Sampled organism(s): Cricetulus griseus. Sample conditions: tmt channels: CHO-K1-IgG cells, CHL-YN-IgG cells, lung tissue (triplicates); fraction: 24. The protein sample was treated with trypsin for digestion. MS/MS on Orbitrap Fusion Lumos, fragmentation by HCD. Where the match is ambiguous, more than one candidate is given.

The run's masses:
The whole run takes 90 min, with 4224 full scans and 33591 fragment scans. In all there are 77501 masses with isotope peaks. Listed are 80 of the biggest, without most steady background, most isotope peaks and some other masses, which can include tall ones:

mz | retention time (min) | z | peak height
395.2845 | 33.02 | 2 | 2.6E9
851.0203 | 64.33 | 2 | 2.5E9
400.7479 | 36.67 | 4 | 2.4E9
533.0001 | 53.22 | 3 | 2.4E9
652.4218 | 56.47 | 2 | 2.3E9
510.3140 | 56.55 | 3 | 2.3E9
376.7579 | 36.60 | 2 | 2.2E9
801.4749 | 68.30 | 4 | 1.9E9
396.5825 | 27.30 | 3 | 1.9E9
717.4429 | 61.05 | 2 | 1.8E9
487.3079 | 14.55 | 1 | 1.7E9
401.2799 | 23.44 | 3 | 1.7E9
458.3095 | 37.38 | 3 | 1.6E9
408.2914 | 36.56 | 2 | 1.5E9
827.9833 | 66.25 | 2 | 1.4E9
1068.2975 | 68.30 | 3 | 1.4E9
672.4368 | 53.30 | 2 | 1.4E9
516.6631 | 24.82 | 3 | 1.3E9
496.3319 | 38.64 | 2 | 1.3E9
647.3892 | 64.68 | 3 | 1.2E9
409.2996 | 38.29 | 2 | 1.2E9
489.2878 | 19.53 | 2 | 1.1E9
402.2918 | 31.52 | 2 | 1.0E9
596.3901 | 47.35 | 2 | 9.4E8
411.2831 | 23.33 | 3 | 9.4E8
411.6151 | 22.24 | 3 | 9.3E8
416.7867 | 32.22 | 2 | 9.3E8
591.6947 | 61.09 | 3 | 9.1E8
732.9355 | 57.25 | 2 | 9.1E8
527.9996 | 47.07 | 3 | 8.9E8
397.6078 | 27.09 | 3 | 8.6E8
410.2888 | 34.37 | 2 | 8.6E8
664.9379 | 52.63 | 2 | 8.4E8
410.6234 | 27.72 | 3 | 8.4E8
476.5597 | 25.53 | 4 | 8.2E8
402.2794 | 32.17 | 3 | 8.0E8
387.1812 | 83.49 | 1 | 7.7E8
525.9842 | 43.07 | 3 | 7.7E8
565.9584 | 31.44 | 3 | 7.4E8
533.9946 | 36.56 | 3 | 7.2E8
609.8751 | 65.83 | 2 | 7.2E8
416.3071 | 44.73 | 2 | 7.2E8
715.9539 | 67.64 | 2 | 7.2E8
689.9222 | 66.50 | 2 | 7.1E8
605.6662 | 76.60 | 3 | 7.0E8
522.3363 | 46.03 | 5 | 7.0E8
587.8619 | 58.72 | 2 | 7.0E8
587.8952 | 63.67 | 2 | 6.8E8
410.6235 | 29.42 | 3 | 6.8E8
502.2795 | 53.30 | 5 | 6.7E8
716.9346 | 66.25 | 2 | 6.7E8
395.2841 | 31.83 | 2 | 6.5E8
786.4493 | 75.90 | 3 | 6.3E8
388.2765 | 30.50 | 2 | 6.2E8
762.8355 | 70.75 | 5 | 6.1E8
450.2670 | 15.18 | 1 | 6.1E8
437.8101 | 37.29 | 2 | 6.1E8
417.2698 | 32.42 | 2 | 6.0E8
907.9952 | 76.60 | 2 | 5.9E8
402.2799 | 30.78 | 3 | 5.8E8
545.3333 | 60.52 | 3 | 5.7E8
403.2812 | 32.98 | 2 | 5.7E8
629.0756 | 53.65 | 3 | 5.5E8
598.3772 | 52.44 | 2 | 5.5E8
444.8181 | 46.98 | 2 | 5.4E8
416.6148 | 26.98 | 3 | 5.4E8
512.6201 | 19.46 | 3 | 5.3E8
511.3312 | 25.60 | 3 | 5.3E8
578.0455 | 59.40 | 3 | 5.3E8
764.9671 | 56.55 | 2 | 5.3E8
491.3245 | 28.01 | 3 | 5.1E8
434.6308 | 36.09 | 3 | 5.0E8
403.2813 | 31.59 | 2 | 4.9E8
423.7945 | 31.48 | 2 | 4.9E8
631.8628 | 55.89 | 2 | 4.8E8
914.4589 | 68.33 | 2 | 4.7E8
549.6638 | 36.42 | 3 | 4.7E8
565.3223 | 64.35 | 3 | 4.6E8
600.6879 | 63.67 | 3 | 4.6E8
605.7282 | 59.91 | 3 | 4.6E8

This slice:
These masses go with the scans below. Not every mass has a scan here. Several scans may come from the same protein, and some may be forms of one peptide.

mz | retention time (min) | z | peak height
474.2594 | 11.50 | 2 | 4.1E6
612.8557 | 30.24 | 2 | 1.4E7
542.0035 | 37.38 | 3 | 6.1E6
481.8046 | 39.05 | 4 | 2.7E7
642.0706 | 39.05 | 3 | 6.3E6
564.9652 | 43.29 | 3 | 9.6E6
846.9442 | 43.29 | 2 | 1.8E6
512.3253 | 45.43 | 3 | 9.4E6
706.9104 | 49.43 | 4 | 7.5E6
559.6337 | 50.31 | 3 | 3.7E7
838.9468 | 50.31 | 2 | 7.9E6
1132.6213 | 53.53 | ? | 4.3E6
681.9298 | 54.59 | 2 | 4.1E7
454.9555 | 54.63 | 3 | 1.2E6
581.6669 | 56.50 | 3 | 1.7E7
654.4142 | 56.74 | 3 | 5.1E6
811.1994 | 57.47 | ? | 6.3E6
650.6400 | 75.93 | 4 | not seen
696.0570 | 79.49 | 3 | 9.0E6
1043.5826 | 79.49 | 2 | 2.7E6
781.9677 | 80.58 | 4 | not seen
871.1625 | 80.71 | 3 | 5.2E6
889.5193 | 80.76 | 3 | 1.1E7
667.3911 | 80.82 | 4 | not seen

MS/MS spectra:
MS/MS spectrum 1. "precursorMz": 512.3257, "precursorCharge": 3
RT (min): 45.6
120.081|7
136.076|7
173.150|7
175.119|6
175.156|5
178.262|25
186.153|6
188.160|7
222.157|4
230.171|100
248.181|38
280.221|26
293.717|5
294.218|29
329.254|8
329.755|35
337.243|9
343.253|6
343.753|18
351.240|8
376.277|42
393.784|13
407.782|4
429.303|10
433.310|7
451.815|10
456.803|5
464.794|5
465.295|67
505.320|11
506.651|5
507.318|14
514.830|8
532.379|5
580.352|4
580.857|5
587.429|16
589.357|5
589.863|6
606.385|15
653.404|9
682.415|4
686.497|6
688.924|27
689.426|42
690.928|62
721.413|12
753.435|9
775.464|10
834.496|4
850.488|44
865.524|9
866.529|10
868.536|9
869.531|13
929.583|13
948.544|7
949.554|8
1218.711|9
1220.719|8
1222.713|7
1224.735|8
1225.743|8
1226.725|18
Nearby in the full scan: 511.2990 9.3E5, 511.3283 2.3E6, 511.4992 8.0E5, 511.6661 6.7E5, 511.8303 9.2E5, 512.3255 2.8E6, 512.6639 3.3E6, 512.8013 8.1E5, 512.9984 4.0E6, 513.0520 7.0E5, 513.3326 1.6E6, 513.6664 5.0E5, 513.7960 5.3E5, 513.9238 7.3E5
Ion assignments: 230.171 -> intact tag; 294.218 -> b_1^2; 351.240 -> b_2^2; 376.277 -> y_1; 407.782 -> b_3^2; 465.295 -> b_4^2; 506.651 -> p-17^3; 507.318 -> y_2; 514.830 -> b_5^2; 580.352 -> b_6^2; 580.857 -> b_6^2 isotope; 587.429 -> b_1; 589.357 -> y_3-17; 606.385 -> y_3; 721.413 -> y_4; 834.496 -> y_5; 929.583 -> b_4; 948.544 -> y_6; 949.554 -> y_6 isotope
Suggested sequence: (tmt)-K(tmt)NLDVMK(tmt) (confidence 0.99)
Protein: Nucleolar protein 56 (Nop56, G3H451)

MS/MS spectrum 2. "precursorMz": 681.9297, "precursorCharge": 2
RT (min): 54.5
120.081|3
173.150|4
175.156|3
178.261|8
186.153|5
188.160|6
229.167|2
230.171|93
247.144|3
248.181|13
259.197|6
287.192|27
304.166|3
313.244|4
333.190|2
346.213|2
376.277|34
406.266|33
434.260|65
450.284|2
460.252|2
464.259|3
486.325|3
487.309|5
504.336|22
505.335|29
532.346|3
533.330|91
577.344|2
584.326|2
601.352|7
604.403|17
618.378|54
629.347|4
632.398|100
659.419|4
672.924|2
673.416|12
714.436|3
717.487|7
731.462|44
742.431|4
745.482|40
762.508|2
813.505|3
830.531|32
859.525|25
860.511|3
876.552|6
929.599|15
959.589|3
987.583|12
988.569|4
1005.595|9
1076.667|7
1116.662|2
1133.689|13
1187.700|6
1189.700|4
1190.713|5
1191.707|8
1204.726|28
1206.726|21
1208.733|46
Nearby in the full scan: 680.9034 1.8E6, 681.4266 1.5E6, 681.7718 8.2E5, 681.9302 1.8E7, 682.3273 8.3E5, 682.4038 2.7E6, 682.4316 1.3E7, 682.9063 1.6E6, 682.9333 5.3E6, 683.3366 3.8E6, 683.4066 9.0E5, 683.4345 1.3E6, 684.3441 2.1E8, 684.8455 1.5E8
Ion assignments: 120.081 -> Imm-F; 230.171 -> intact tag; 247.144 -> internal FV; 259.197 -> a_1; 287.192 -> b_1; 346.213 -> internal FVV; 376.277 -> y_1; 406.266 -> a_2; 434.260 -> b_2; 486.325 -> y_2-18; 487.309 -> y_2-17; 504.336 -> y_2; 505.335 -> a_3; 533.330 -> b_3; 601.352 -> y_3-17; 604.403 -> a_4; 618.378 -> y_3; 632.398 -> b_4; 672.924 -> p-18^2; 673.416 -> p-17^2; 714.436 -> y_4-17; 717.487 -> a_5; 731.462 -> y_4; 745.482 -> b_5; 813.505 -> y_5-17; 830.531 -> y_5; 859.525 -> b_6; 929.599 -> y_6; 959.589 -> a_7; 987.583 -> b_7; 1076.667 -> y_7
Suggested sequence: (tmt)-GFVVINQK(tmt) (confidence 0.99)
Protein: T-complex protein 1 subunit zeta (Cct6a, G3I2M1)

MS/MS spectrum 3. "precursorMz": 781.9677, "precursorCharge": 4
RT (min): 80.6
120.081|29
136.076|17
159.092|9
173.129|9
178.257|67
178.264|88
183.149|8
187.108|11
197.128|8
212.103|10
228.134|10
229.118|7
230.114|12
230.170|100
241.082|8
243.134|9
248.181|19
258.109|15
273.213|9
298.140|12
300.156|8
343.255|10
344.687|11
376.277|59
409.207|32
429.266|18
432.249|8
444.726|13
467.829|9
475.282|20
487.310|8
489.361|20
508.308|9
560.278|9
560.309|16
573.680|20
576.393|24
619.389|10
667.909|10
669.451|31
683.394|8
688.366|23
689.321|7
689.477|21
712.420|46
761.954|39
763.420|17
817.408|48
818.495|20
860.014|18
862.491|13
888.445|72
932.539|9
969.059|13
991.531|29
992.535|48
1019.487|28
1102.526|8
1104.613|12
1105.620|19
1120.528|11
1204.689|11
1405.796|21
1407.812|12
Ion assignments: 230.170 -> intact tag; 300.156 -> internal LAD; 376.277 -> y_1; 475.282 -> b_9^3; 489.361 -> y_2; 508.308 -> b_10^3; 576.393 -> y_3; 619.389 -> b_7^2; 689.477 -> y_4; 712.420 -> b_9^2; 761.954 -> b_10^2; 818.495 -> b_11^2; 860.014 -> b_12-18^2; 969.059 -> b_14^2
Suggested sequence: (tmt)-TK(tmt)VHAELADVLTEAVVDSVLSIK(tmt) (confidence 0.90)
Protein: T-complex protein 1 subunit zeta (Cct6a, G3I2M1)

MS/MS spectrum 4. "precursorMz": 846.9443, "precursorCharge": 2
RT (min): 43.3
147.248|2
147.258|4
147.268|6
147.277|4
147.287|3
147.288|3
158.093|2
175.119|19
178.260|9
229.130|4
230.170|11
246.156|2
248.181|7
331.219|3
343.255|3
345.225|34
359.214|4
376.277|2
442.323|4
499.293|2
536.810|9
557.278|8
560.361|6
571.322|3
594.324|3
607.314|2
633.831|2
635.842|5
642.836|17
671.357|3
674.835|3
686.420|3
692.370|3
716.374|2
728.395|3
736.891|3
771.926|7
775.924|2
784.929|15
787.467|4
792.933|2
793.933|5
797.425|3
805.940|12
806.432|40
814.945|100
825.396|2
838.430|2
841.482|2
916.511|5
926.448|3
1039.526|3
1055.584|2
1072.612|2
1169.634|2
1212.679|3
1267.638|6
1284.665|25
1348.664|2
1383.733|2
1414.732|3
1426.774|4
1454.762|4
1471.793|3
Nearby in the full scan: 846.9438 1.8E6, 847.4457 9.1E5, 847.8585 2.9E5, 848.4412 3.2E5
Ion assignments: 158.093 -> y_1-17; 175.119 -> y_1; 229.130 -> y_2-17; 230.170 -> intact tag; 246.156 -> y_2; 331.219 -> a_1; 345.225 -> y_3; 359.214 -> b_1; 536.810 -> y_9^2; 557.278 -> b_3-64; 594.324 -> y_10^2; 674.835 -> b_9^2; 686.420 -> y_6; 787.467 -> y_7; 814.945 -> p-64^2; 838.430 -> p-17^2; 916.511 -> y_8; 1055.584 -> y_9-17; 1072.612 -> y_9; 1169.634 -> y_10-18; 1284.665 -> b_9-64; 1348.664 -> b_9; 1383.733 -> b_10-64; 1454.762 -> b_11-64
Suggested sequence: (tmt)-EM(ox)DRETLIDVAR (confidence 0.99)
Protein: T-complex protein 1 subunit zeta (Cct6a, G3I2M1)

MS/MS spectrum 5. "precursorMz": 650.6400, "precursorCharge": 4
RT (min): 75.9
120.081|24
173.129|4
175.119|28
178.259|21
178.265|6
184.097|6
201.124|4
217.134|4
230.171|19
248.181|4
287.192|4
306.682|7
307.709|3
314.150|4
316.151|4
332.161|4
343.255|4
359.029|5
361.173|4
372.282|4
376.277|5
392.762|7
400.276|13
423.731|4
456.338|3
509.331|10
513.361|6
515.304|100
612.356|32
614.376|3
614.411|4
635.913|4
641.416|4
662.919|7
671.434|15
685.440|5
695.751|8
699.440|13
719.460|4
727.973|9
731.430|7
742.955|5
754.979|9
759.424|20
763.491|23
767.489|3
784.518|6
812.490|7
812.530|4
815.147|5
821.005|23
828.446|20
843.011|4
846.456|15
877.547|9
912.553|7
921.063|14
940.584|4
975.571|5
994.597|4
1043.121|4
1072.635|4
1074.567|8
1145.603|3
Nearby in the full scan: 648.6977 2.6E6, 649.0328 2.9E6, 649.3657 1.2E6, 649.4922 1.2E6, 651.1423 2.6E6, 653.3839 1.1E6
Ion assignments: 120.081 -> Imm-F; 173.129 -> internal SL-28; 175.119 -> y_1; 201.124 -> internal SL; 230.171 -> intact tag; 287.192 -> b_1; 307.709 -> y_5^2; 314.150 -> internal PFS-18; 316.151 -> internal SLD; 332.161 -> internal PFS; 372.282 -> a_2; 392.762 -> y_7^2; 400.276 -> b_2; 509.331 -> y_12^3; 515.304 -> b_3; 612.356 -> b_4; 614.376 -> y_15^3; 614.411 -> y_5; 635.913 -> y_9^2; 662.919 -> y_10-17^2; 671.434 -> y_10^2; 695.751 -> y_17^3; 719.460 -> y_11-17^2; 727.973 -> y_11^2; 731.430 -> a_5; 754.979 -> y_12-17^2; 759.424 -> b_5; 763.491 -> y_12^2; 767.489 -> y_7-17; 784.518 -> y_7; 812.490 -> y_13-17^2; 821.005 -> y_13^2; 828.446 -> b_6-18; 846.456 -> b_6; 877.547 -> y_14^2; 912.553 -> y_15-17^2; 921.063 -> y_15^2; 994.597 -> y_16^2; 1074.567 -> b_8; 1145.603 -> b_9
Suggested sequence: (tmt)-GIDPFSLDALAK(tmt)EGIVALRR (confidence 0.99)
Protein: T-complex protein 1 subunit zeta (Cct6a, G3I2M1)

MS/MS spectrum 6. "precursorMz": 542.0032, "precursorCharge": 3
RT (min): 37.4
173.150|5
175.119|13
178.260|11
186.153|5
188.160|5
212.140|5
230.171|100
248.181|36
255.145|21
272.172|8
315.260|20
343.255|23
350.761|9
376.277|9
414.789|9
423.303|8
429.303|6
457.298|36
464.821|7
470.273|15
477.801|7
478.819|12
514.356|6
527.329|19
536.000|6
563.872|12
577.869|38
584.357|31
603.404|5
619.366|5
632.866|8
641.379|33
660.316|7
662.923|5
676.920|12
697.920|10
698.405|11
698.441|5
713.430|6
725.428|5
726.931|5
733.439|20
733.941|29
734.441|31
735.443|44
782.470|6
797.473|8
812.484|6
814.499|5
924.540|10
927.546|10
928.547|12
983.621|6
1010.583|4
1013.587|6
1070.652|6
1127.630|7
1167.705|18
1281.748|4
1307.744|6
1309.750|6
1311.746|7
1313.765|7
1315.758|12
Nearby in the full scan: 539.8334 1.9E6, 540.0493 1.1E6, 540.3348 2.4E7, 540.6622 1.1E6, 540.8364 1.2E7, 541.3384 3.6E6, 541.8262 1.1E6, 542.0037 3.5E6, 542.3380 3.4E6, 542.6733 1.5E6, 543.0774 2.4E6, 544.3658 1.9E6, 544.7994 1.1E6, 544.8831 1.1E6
Ion assignments: 175.119 -> y_1; 230.171 -> intact tag; 255.145 -> y_2-17; 272.172 -> y_2; 315.260 -> a_1; 343.255 -> b_1; 429.303 -> a_2; 457.298 -> b_2; 470.273 -> y_4; 514.356 -> internal GVK(tmt); 536.000 -> p-18^3; 577.869 -> b_7^2; 584.357 -> y_9^2; 632.866 -> y_10-17^2; 641.379 -> b_4; 676.920 -> b_9^2; 698.405 -> b_5; 698.441 -> internal PSGVK(tmt); 797.473 -> b_6; 983.621 -> y_7; 1070.652 -> y_8; 1167.705 -> y_9; 1281.748 -> y_10
Suggested sequence: (tmt)-INPSGVK(tmt)PTPR (confidence 0.99)
Protein: Kelch domain containing 4 (Klhdc4, G3GRV0)

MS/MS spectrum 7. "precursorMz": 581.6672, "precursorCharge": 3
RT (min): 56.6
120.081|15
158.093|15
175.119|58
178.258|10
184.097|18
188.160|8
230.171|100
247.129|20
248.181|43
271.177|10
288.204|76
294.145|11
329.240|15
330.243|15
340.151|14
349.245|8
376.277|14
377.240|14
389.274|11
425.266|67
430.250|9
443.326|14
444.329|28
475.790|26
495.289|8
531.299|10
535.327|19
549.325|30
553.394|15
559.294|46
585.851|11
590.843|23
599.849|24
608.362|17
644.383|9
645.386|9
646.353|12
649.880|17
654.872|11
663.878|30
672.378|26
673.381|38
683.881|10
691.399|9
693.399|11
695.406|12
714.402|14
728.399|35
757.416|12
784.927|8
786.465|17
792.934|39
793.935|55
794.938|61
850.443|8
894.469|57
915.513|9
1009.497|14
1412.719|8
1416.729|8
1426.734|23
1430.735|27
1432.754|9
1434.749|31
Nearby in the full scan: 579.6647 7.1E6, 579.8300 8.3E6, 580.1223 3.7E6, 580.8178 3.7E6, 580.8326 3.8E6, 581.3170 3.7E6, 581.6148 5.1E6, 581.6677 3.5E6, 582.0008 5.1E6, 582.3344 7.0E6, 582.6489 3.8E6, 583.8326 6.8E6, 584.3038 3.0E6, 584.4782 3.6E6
Ion assignments: 120.081 -> Imm-F; 158.093 -> y_1-17; 175.119 -> y_1; 230.171 -> intact tag; 271.177 -> y_2-17; 288.204 -> y_2; 349.245 -> a_1; 377.240 -> b_1; 425.266 -> b_3^2; 475.790 -> b_4^2; 549.325 -> b_5^2; 590.843 -> b_6-18^2; 599.849 -> b_6^2; 646.353 -> y_5; 654.872 -> b_7-18^2; 663.878 -> b_7^2; 683.881 -> y_9^2; 728.399 -> b_8^2; 894.469 -> y_7; 1009.497 -> y_8
Suggested sequence: (tmt)-FK(tmt)DTFTQELR (confidence 0.99)
Protein: Ncbp2 antisense 2 (head to head) (Ncbp2as2, A0A061I745)

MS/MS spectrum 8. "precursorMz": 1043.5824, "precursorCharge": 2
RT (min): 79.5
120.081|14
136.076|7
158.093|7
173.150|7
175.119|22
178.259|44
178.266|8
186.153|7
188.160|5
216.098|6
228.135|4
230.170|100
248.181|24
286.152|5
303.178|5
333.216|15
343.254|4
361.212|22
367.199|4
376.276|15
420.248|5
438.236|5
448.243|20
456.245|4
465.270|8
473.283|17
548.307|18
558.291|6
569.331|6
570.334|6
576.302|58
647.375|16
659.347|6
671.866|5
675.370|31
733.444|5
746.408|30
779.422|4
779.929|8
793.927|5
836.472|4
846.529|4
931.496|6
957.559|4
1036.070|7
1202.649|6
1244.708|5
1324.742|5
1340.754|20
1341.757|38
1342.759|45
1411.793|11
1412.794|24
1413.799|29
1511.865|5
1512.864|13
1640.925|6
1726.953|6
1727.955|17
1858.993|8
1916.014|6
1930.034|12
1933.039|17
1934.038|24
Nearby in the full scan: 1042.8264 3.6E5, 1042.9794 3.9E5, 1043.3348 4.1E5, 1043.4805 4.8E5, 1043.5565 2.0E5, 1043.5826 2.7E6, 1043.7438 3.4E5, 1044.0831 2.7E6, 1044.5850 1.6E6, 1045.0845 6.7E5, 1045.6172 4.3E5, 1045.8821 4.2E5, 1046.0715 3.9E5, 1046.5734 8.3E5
Ion assignments: 158.093 -> y_1-17; 175.119 -> y_1; 228.135 -> internal AVG; 230.170 -> intact tag; 286.152 -> y_3-17; 303.178 -> y_3; 333.216 -> a_1; 361.212 -> b_1; 420.248 -> a_2; 448.243 -> b_2; 456.245 -> internal PSLSA; 473.283 -> y_5; 548.307 -> a_3; 558.291 -> b_3-18; 569.331 -> internal PSLSAL; 576.302 -> b_3; 647.375 -> a_4; 659.347 -> y_7; 675.370 -> b_4; 746.408 -> b_5; 1340.754 -> y_14; 1411.793 -> y_15
Suggested sequence: (tmt)-MSQVAPSLSALIGEAVGAR (confidence 0.99)
Protein: Nucleolar protein 56 (Nop56, G3H451)

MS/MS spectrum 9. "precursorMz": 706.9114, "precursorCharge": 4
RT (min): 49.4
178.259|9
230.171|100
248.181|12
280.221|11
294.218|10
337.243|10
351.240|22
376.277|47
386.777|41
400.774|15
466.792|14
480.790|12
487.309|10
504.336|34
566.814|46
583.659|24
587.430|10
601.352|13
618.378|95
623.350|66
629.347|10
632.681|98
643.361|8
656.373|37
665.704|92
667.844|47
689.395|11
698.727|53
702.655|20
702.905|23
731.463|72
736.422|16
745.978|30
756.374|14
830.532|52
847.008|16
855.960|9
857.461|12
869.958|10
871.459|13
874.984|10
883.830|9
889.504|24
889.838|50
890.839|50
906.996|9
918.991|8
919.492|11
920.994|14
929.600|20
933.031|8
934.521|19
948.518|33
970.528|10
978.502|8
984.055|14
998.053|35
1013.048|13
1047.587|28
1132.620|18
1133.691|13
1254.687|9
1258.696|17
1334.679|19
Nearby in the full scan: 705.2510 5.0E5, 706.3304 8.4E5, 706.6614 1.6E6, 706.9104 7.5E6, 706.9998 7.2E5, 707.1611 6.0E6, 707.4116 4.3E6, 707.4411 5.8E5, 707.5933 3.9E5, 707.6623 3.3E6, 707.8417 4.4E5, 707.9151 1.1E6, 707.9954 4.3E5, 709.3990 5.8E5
Compared with scan 2, this peptide measures about 1461.77 Da heavier. The peaks in common include scan 2's y_1, y_2, y_3, y_4, y_5 and y_6.
Ion assignments: 230.171 -> intact tag; 294.218 -> b_1^2; 351.240 -> b_2^2; 376.277 -> y_1; 400.774 -> b_3^2; 480.790 -> b_4^2; 487.309 -> y_2-17; 504.336 -> y_2; 566.814 -> b_6^2; 583.659 -> b_10^3; 587.430 -> b_1; 601.352 -> y_3-17; 618.378 -> y_3; 632.681 -> b_11^3; 665.704 -> b_12^3; 667.844 -> b_8^2; 698.727 -> b_13^3; 702.655 -> p-17^4; 702.905 -> p-17^4 isotope; 731.463 -> y_4; 736.422 -> b_14^3; 745.978 -> y_9^2; 830.532 -> y_5; 847.008 -> y_11^2; 874.984 -> b_10^2; 929.600 -> y_6; 933.031 -> y_13^2; 948.518 -> b_11^2; 998.053 -> b_12^2; 1013.048 -> y_14^2; 1047.587 -> b_13^2; 1132.620 -> b_6; 1133.691 -> y_8; 1334.679 -> b_8
Suggested sequence: (tmt)-K(tmt)NVC(cam)GDSDK(tmt)GFVVINQK(tmt) (confidence 0.99)
Protein: T-complex protein 1 subunit zeta (Cct6a, G3I2M1)

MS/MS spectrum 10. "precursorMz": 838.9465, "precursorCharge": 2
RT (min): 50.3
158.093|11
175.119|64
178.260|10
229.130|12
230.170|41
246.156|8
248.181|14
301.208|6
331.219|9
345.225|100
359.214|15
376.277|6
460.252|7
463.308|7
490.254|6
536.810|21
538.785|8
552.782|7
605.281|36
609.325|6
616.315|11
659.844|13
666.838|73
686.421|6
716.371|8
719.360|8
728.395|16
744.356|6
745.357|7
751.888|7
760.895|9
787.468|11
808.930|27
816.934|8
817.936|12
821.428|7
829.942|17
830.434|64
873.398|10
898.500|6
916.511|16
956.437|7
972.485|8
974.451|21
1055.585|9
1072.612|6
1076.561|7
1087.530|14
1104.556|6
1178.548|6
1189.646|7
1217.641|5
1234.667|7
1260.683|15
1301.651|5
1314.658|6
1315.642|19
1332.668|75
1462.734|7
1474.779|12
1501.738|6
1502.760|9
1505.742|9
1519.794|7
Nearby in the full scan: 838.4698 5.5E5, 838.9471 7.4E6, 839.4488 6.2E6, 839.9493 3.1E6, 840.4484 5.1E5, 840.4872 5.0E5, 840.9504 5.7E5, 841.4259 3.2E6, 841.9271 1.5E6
Compared with scan 4, the neutral mass is about 16.00 Da lighter. The peaks in common include that scan's y_1, y_2, y_3, y_6, y_7, y_8, y_9 and y_9^2. Moved by the same mass, divided by the ion's charge: scan 4's b_9 to 1332.668, b_9^2 to 666.838.
Ion assignments: 158.093 -> y_1-17; 175.119 -> y_1; 229.130 -> y_2-17; 230.170 -> intact tag; 246.156 -> y_2; 331.219 -> a_1; 345.225 -> y_3; 359.214 -> b_1; 460.252 -> y_4; 490.254 -> b_2; 536.810 -> y_9^2; 552.782 -> b_7^2; 605.281 -> b_3; 609.325 -> b_8^2; 659.844 -> y_11^2; 666.838 -> b_9^2; 686.421 -> y_6; 716.371 -> b_10^2; 744.356 -> b_4-17; 751.888 -> b_11^2; 787.468 -> y_7; 829.942 -> p-18^2; 830.434 -> p-17^2; 873.398 -> b_5-17; 898.500 -> y_8-18; 916.511 -> y_8; 974.451 -> b_6-17; 1055.585 -> y_9-17; 1072.612 -> y_9; 1076.561 -> a_7; 1087.530 -> b_7-17; 1104.556 -> b_7; 1189.646 -> a_8; 1217.641 -> b_8; 1301.651 -> y_11-17; 1314.658 -> b_9-18; 1315.642 -> b_9-17; 1332.668 -> b_9
Suggested sequence: (tmt)-EMDRETLIDVAR (confidence 0.99)
Protein: T-complex protein 1 subunit zeta (Cct6a, G3I2M1)

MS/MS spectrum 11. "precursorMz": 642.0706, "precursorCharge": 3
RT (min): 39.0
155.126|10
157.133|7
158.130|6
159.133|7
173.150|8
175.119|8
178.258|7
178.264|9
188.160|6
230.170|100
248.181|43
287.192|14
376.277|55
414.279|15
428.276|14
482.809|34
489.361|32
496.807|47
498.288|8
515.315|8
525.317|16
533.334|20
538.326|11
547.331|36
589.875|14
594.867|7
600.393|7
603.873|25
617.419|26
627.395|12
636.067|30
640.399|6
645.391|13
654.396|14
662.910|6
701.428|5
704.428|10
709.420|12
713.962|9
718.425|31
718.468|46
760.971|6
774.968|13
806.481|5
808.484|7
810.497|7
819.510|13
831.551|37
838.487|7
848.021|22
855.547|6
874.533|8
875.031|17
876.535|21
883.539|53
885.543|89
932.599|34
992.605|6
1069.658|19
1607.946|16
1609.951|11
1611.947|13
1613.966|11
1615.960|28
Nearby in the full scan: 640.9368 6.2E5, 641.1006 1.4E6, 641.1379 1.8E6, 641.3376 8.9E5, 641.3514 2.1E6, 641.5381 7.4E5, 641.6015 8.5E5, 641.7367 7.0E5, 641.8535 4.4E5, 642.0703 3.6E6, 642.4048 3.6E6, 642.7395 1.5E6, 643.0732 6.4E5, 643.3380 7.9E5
Ion assignments: 230.170 -> intact tag; 287.192 -> b_1; 376.277 -> y_1; 428.276 -> b_4^2; 489.361 -> y_2; 496.807 -> b_5^2; 498.288 -> b_3; 538.326 -> b_6-18^2; 547.331 -> b_6^2; 594.867 -> b_7-18^2; 600.393 -> y_3-17; 603.873 -> b_7^2; 617.419 -> y_3; 636.067 -> p-18^3; 645.391 -> b_8-18^2; 654.396 -> b_8^2; 709.420 -> b_9-18^2; 713.962 -> y_8^2; 718.425 -> b_9^2; 718.468 -> y_4; 774.968 -> b_10^2; 810.497 -> y_10-18^2; 819.510 -> y_10^2; 831.551 -> y_5; 855.547 -> b_4; 932.599 -> y_6; 992.605 -> b_5; 1069.658 -> y_7
Suggested sequence: (tmt)-GPNK(tmt)HTLTQIK(tmt) (confidence 0.99)
Protein: T-complex protein 1 subunit zeta (Cct6a, G3I2M1)

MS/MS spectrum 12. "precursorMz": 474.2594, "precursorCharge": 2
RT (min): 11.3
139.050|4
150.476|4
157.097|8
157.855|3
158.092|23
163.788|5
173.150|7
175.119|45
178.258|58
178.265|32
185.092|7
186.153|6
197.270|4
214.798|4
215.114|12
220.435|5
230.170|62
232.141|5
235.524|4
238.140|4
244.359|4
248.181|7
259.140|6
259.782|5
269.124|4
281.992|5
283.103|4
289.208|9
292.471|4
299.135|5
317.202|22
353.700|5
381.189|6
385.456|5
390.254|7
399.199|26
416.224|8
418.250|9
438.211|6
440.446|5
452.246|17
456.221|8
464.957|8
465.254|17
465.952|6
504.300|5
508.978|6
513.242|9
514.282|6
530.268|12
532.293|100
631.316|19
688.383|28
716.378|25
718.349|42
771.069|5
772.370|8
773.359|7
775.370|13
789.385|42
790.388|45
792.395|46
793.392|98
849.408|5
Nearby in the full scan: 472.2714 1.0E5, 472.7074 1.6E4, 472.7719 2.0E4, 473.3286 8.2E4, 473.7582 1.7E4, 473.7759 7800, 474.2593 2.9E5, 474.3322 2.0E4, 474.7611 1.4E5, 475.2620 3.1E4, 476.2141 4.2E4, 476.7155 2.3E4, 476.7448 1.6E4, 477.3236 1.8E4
Ion assignments: 158.092 -> y_1-17; 175.119 -> y_1; 215.114 -> y_2-17; 230.170 -> intact tag; 232.141 -> y_2; 289.208 -> a_1; 299.135 -> internal GGPS; 317.202 -> b_1; 390.254 -> a_2; 399.199 -> y_4-17; 416.224 -> y_4; 418.250 -> b_2; 456.221 -> y_5-17; 465.254 -> p-18^2; 504.300 -> a_4; 513.242 -> y_6-17; 514.282 -> b_4-18; 530.268 -> y_6; 532.293 -> b_4; 631.316 -> y_7; 688.383 -> a_6; 716.378 -> b_6
Suggested sequence: (tmt)-STGGPSGR (confidence 0.60); or anything else (confidence 0.40)
Protein: Kelch domain containing 4 (Klhdc4, G3GRV0), if the peptide is right

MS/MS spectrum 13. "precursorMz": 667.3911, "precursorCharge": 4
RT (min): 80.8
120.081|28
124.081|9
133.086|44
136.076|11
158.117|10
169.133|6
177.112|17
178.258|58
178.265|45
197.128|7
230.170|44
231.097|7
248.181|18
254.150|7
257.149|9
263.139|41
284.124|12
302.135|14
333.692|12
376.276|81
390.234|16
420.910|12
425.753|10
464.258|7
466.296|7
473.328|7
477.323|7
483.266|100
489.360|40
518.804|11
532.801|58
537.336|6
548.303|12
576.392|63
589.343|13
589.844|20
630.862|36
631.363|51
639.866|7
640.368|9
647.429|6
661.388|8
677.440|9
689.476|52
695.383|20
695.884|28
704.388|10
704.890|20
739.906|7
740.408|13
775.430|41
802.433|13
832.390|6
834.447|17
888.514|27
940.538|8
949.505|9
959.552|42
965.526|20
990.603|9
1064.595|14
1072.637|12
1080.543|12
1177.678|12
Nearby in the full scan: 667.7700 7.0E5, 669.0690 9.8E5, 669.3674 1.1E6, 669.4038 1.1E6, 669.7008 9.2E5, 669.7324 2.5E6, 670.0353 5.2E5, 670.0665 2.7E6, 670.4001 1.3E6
Against scan 3, this peptide measures about 458.31 Da lighter. Recurring here: scan 3's y_1, y_2, y_3 and y_4. Moved by the same mass, divided by the ion's charge: that scan's b_7^2 to 390.234 (b_5^2 here), b_9^2 to 483.266 (b_7^2 here), b_10^2 to 532.801 (b_8^2 here), b_11^2 to 589.343 (b_9^2 here), b_14^2 to 739.906 (b_12^2 here).
Ion assignments: 230.170 -> intact tag; 231.097 -> internal TE; 284.124 -> internal TEA-18; 302.135 -> internal TEA; 333.692 -> b_4^2; 376.276 -> y_1; 390.234 -> b_5^2; 425.753 -> b_6^2; 466.296 -> b_2; 483.266 -> b_7^2; 489.360 -> y_2; 532.801 -> b_8^2; 537.336 -> b_3; 576.392 -> y_3; 589.343 -> b_9^2; 630.862 -> b_10-18^2; 631.363 -> b_10-18^2 isotope; 639.866 -> b_10^2; 640.368 -> b_10^2 isotope; 689.476 -> y_4; 695.383 -> b_11-18^2; 695.884 -> b_11-18^2 isotope; 704.388 -> b_11^2; 739.906 -> b_12^2; 740.408 -> b_12^2 isotope; 965.526 -> b_7; 990.603 -> y_7; 1064.595 -> b_8; 1072.637 -> y_8-17; 1177.678 -> b_9
Suggested sequence: (tmt)-VHAELADVLTEAVVDSVLSIK(tmt) (confidence 0.99)
Protein: T-complex protein 1 subunit zeta (Cct6a, G3I2M1)

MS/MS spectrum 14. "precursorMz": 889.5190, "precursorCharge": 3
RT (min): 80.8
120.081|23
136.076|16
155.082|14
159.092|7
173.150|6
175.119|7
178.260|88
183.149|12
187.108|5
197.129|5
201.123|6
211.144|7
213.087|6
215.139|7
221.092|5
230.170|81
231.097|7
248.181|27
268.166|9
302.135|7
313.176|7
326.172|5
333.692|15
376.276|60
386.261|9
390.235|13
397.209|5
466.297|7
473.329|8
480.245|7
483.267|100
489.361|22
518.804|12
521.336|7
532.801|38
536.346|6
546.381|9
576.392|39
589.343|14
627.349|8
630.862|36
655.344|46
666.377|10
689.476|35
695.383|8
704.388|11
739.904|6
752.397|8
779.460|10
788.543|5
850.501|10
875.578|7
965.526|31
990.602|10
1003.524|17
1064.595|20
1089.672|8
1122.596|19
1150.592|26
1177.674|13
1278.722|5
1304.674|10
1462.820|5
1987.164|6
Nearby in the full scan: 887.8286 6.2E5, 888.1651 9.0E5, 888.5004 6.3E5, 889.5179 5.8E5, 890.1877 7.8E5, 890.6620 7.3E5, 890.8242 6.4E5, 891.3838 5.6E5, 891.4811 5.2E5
The same neutral mass as scan 13, at another charge and at about the same time. The peaks in common include that scan's b_9^2, b_11^2, b_12^2, y_1, y_2, y_3, y_4 and y_7.
Ion assignments: 187.108 -> internal SV; 197.129 -> internal LT-18; 201.123 -> internal LS; 213.087 -> internal TE-18; 215.139 -> internal LT; 230.170 -> intact tag; 231.097 -> internal TE; 302.135 -> internal TEA; 333.692 -> b_4^2; 376.276 -> y_1; 386.261 -> y_5-17^2; 390.235 -> b_5^2; 466.297 -> b_2; 483.267 -> b_7^2; 489.361 -> y_2; 532.801 -> b_8^2; 576.392 -> y_3; 589.343 -> b_9^2; 630.862 -> b_10-18^2; 666.377 -> b_4; 689.476 -> y_4; 695.383 -> b_11-18^2; 704.388 -> b_11^2; 739.904 -> b_12^2; 779.460 -> b_5; 788.543 -> y_5; 850.501 -> b_6; 875.578 -> y_6; 965.526 -> b_7; 990.602 -> y_7; 1064.595 -> b_8; 1089.672 -> y_8; 1177.674 -> b_9; 1278.722 -> b_10
Suggested sequence: (tmt)-VHAELADVLTEAVVDSVLSIK(tmt) (confidence 0.99)
Protein: T-complex protein 1 subunit zeta (Cct6a, G3I2M1)

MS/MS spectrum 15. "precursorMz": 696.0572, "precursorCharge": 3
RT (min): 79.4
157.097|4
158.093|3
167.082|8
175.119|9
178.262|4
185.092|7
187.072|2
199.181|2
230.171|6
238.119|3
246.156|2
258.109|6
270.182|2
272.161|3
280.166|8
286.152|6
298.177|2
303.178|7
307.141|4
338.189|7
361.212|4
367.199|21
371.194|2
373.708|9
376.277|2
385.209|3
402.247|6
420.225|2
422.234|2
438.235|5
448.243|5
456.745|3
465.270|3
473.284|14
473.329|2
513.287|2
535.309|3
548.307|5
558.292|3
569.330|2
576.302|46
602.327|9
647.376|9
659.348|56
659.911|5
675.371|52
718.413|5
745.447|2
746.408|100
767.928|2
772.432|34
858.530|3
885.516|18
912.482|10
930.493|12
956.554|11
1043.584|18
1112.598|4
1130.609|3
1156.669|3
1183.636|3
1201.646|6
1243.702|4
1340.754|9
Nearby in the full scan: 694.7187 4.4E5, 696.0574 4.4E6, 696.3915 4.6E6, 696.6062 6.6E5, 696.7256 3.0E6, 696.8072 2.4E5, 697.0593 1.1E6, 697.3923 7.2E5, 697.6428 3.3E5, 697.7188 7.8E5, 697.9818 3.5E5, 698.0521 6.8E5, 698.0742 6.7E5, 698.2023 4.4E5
Same neutral mass as scan 8, in a different charge state and at about the same time. Recurring here: that scan's b_3, b_4, b_5, y_1, y_3, y_5, y_7 and y_14.
Ion assignments: 157.097 -> internal VG; 158.093 -> y_1-17; 167.082 -> internal PS-18; 175.119 -> y_1; 185.092 -> internal PS; 187.072 -> internal GE; 230.171 -> intact tag; 246.156 -> y_2; 258.109 -> internal GEA; 272.161 -> internal LSA; 280.166 -> internal PSL-18; 286.152 -> y_3-17; 298.177 -> internal PSL; 303.178 -> y_3; 361.212 -> b_1; 371.194 -> internal IGEA; 385.209 -> internal PSLS; 402.247 -> y_4; 448.243 -> b_2; 473.284 -> y_5; 513.287 -> y_11-18^2; 548.307 -> a_3; 558.292 -> b_3-18; 569.330 -> internal PSLSAL; 576.302 -> b_3; 602.327 -> y_6; 647.376 -> a_4; 659.348 -> y_7; 675.371 -> b_4; 718.413 -> a_5; 746.408 -> b_5; 772.432 -> y_8; 885.516 -> y_9; 912.482 -> b_7-18; 930.493 -> b_7; 956.554 -> y_10; 1043.584 -> b_8; 1112.598 -> b_9-18; 1130.609 -> b_9; 1156.669 -> y_12; 1183.636 -> b_10-18; 1201.646 -> b_10; 1243.702 -> y_13; 1340.754 -> y_14
Suggested sequence: (tmt)-MSQVAPSLSALIGEAVGAR (confidence 0.99)
Protein: Nucleolar protein 56 (Nop56, G3H451)

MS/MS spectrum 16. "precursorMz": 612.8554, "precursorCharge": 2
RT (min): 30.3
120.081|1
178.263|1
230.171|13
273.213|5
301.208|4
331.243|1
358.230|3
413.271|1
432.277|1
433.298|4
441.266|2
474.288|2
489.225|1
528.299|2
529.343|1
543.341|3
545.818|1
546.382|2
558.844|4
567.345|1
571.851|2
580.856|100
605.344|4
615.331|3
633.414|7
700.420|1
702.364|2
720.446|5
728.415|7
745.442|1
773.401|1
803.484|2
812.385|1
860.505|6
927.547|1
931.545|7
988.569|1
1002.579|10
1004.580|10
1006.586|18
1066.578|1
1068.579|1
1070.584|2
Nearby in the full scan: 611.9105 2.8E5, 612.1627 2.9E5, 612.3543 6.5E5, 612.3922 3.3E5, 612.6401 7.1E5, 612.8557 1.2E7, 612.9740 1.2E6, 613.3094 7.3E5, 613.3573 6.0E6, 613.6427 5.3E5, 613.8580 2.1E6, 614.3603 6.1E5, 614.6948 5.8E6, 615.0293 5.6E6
Ion assignments: 230.171 -> intact tag; 273.213 -> a_1; 301.208 -> b_1; 358.230 -> b_2; 433.298 -> y_2; 441.266 -> b_3-64; 528.299 -> b_4-64; 546.382 -> y_3; 580.856 -> p-64^2; 615.331 -> b_5-64; 633.414 -> y_4; 720.446 -> y_5; 728.415 -> b_6-64; 803.484 -> y_6-64; 860.505 -> y_7-64
Suggested sequence: (tmt)-AGM(ox)SSLK(tmt)G (confidence 0.90)
Protein: T-complex protein 1 subunit zeta (Cct6a, G3I2M1)

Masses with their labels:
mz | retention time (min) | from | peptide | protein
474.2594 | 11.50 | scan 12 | (tmt)-STGGPSGR (uncertain) | Klhdc4, if the peptide is right
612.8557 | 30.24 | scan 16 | (tmt)-AGM(ox)SSLK(tmt)G | Cct6a
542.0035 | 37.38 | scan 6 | (tmt)-INPSGVK(tmt)PTPR | Klhdc4
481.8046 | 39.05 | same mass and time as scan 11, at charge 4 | (tmt)-GPNK(tmt)HTLTQIK(tmt) | Cct6a
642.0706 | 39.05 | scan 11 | (tmt)-GPNK(tmt)HTLTQIK(tmt) | Cct6a
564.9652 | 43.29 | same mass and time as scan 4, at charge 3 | (tmt)-EM(ox)DRETLIDVAR | Cct6a
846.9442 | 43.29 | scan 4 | (tmt)-EM(ox)DRETLIDVAR | Cct6a
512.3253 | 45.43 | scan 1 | (tmt)-K(tmt)NLDVMK(tmt) | Nop56
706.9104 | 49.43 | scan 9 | (tmt)-K(tmt)NVC(cam)GDSDK(tmt)GFVVINQK(tmt) | Cct6a
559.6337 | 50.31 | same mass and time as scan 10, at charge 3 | (tmt)-EMDRETLIDVAR | Cct6a
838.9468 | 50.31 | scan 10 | (tmt)-EMDRETLIDVAR | Cct6a
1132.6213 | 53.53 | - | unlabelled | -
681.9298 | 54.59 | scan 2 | (tmt)-GFVVINQK(tmt) | Cct6a
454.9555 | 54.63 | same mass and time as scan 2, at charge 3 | (tmt)-GFVVINQK(tmt) | Cct6a
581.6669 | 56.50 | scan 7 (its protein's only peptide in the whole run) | (tmt)-FK(tmt)DTFTQELR | Ncbp2as2 (rests on one peptide)
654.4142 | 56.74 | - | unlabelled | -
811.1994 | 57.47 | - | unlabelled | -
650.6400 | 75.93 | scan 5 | (tmt)-GIDPFSLDALAK(tmt)EGIVALRR | Cct6a
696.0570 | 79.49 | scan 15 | (tmt)-MSQVAPSLSALIGEAVGAR | Nop56
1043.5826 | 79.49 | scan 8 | (tmt)-MSQVAPSLSALIGEAVGAR | Nop56
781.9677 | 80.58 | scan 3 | (tmt)-TK(tmt)VHAELADVLTEAVVDSVLSIK(tmt) | Cct6a
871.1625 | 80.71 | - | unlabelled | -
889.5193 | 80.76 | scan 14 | (tmt)-VHAELADVLTEAVVDSVLSIK(tmt) | Cct6a
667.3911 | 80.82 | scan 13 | (tmt)-VHAELADVLTEAVVDSVLSIK(tmt) | Cct6a

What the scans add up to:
- Scans 1, 8 and 15: 2 peptides of Nucleolar protein 56 (Nop56, G3H451). These scans cover residues 289-307 and 416-422 of its 592 residues.
- Scans 2, 3, 4, 5, 9, 10, 11, 13, 14 and 16: 8 peptides of T-complex protein 1 subunit zeta (Cct6a, G3I2M1). These scans cover residues 142-153, 158-180, 279-315, 378-388 and 524-531 of its 531 residues.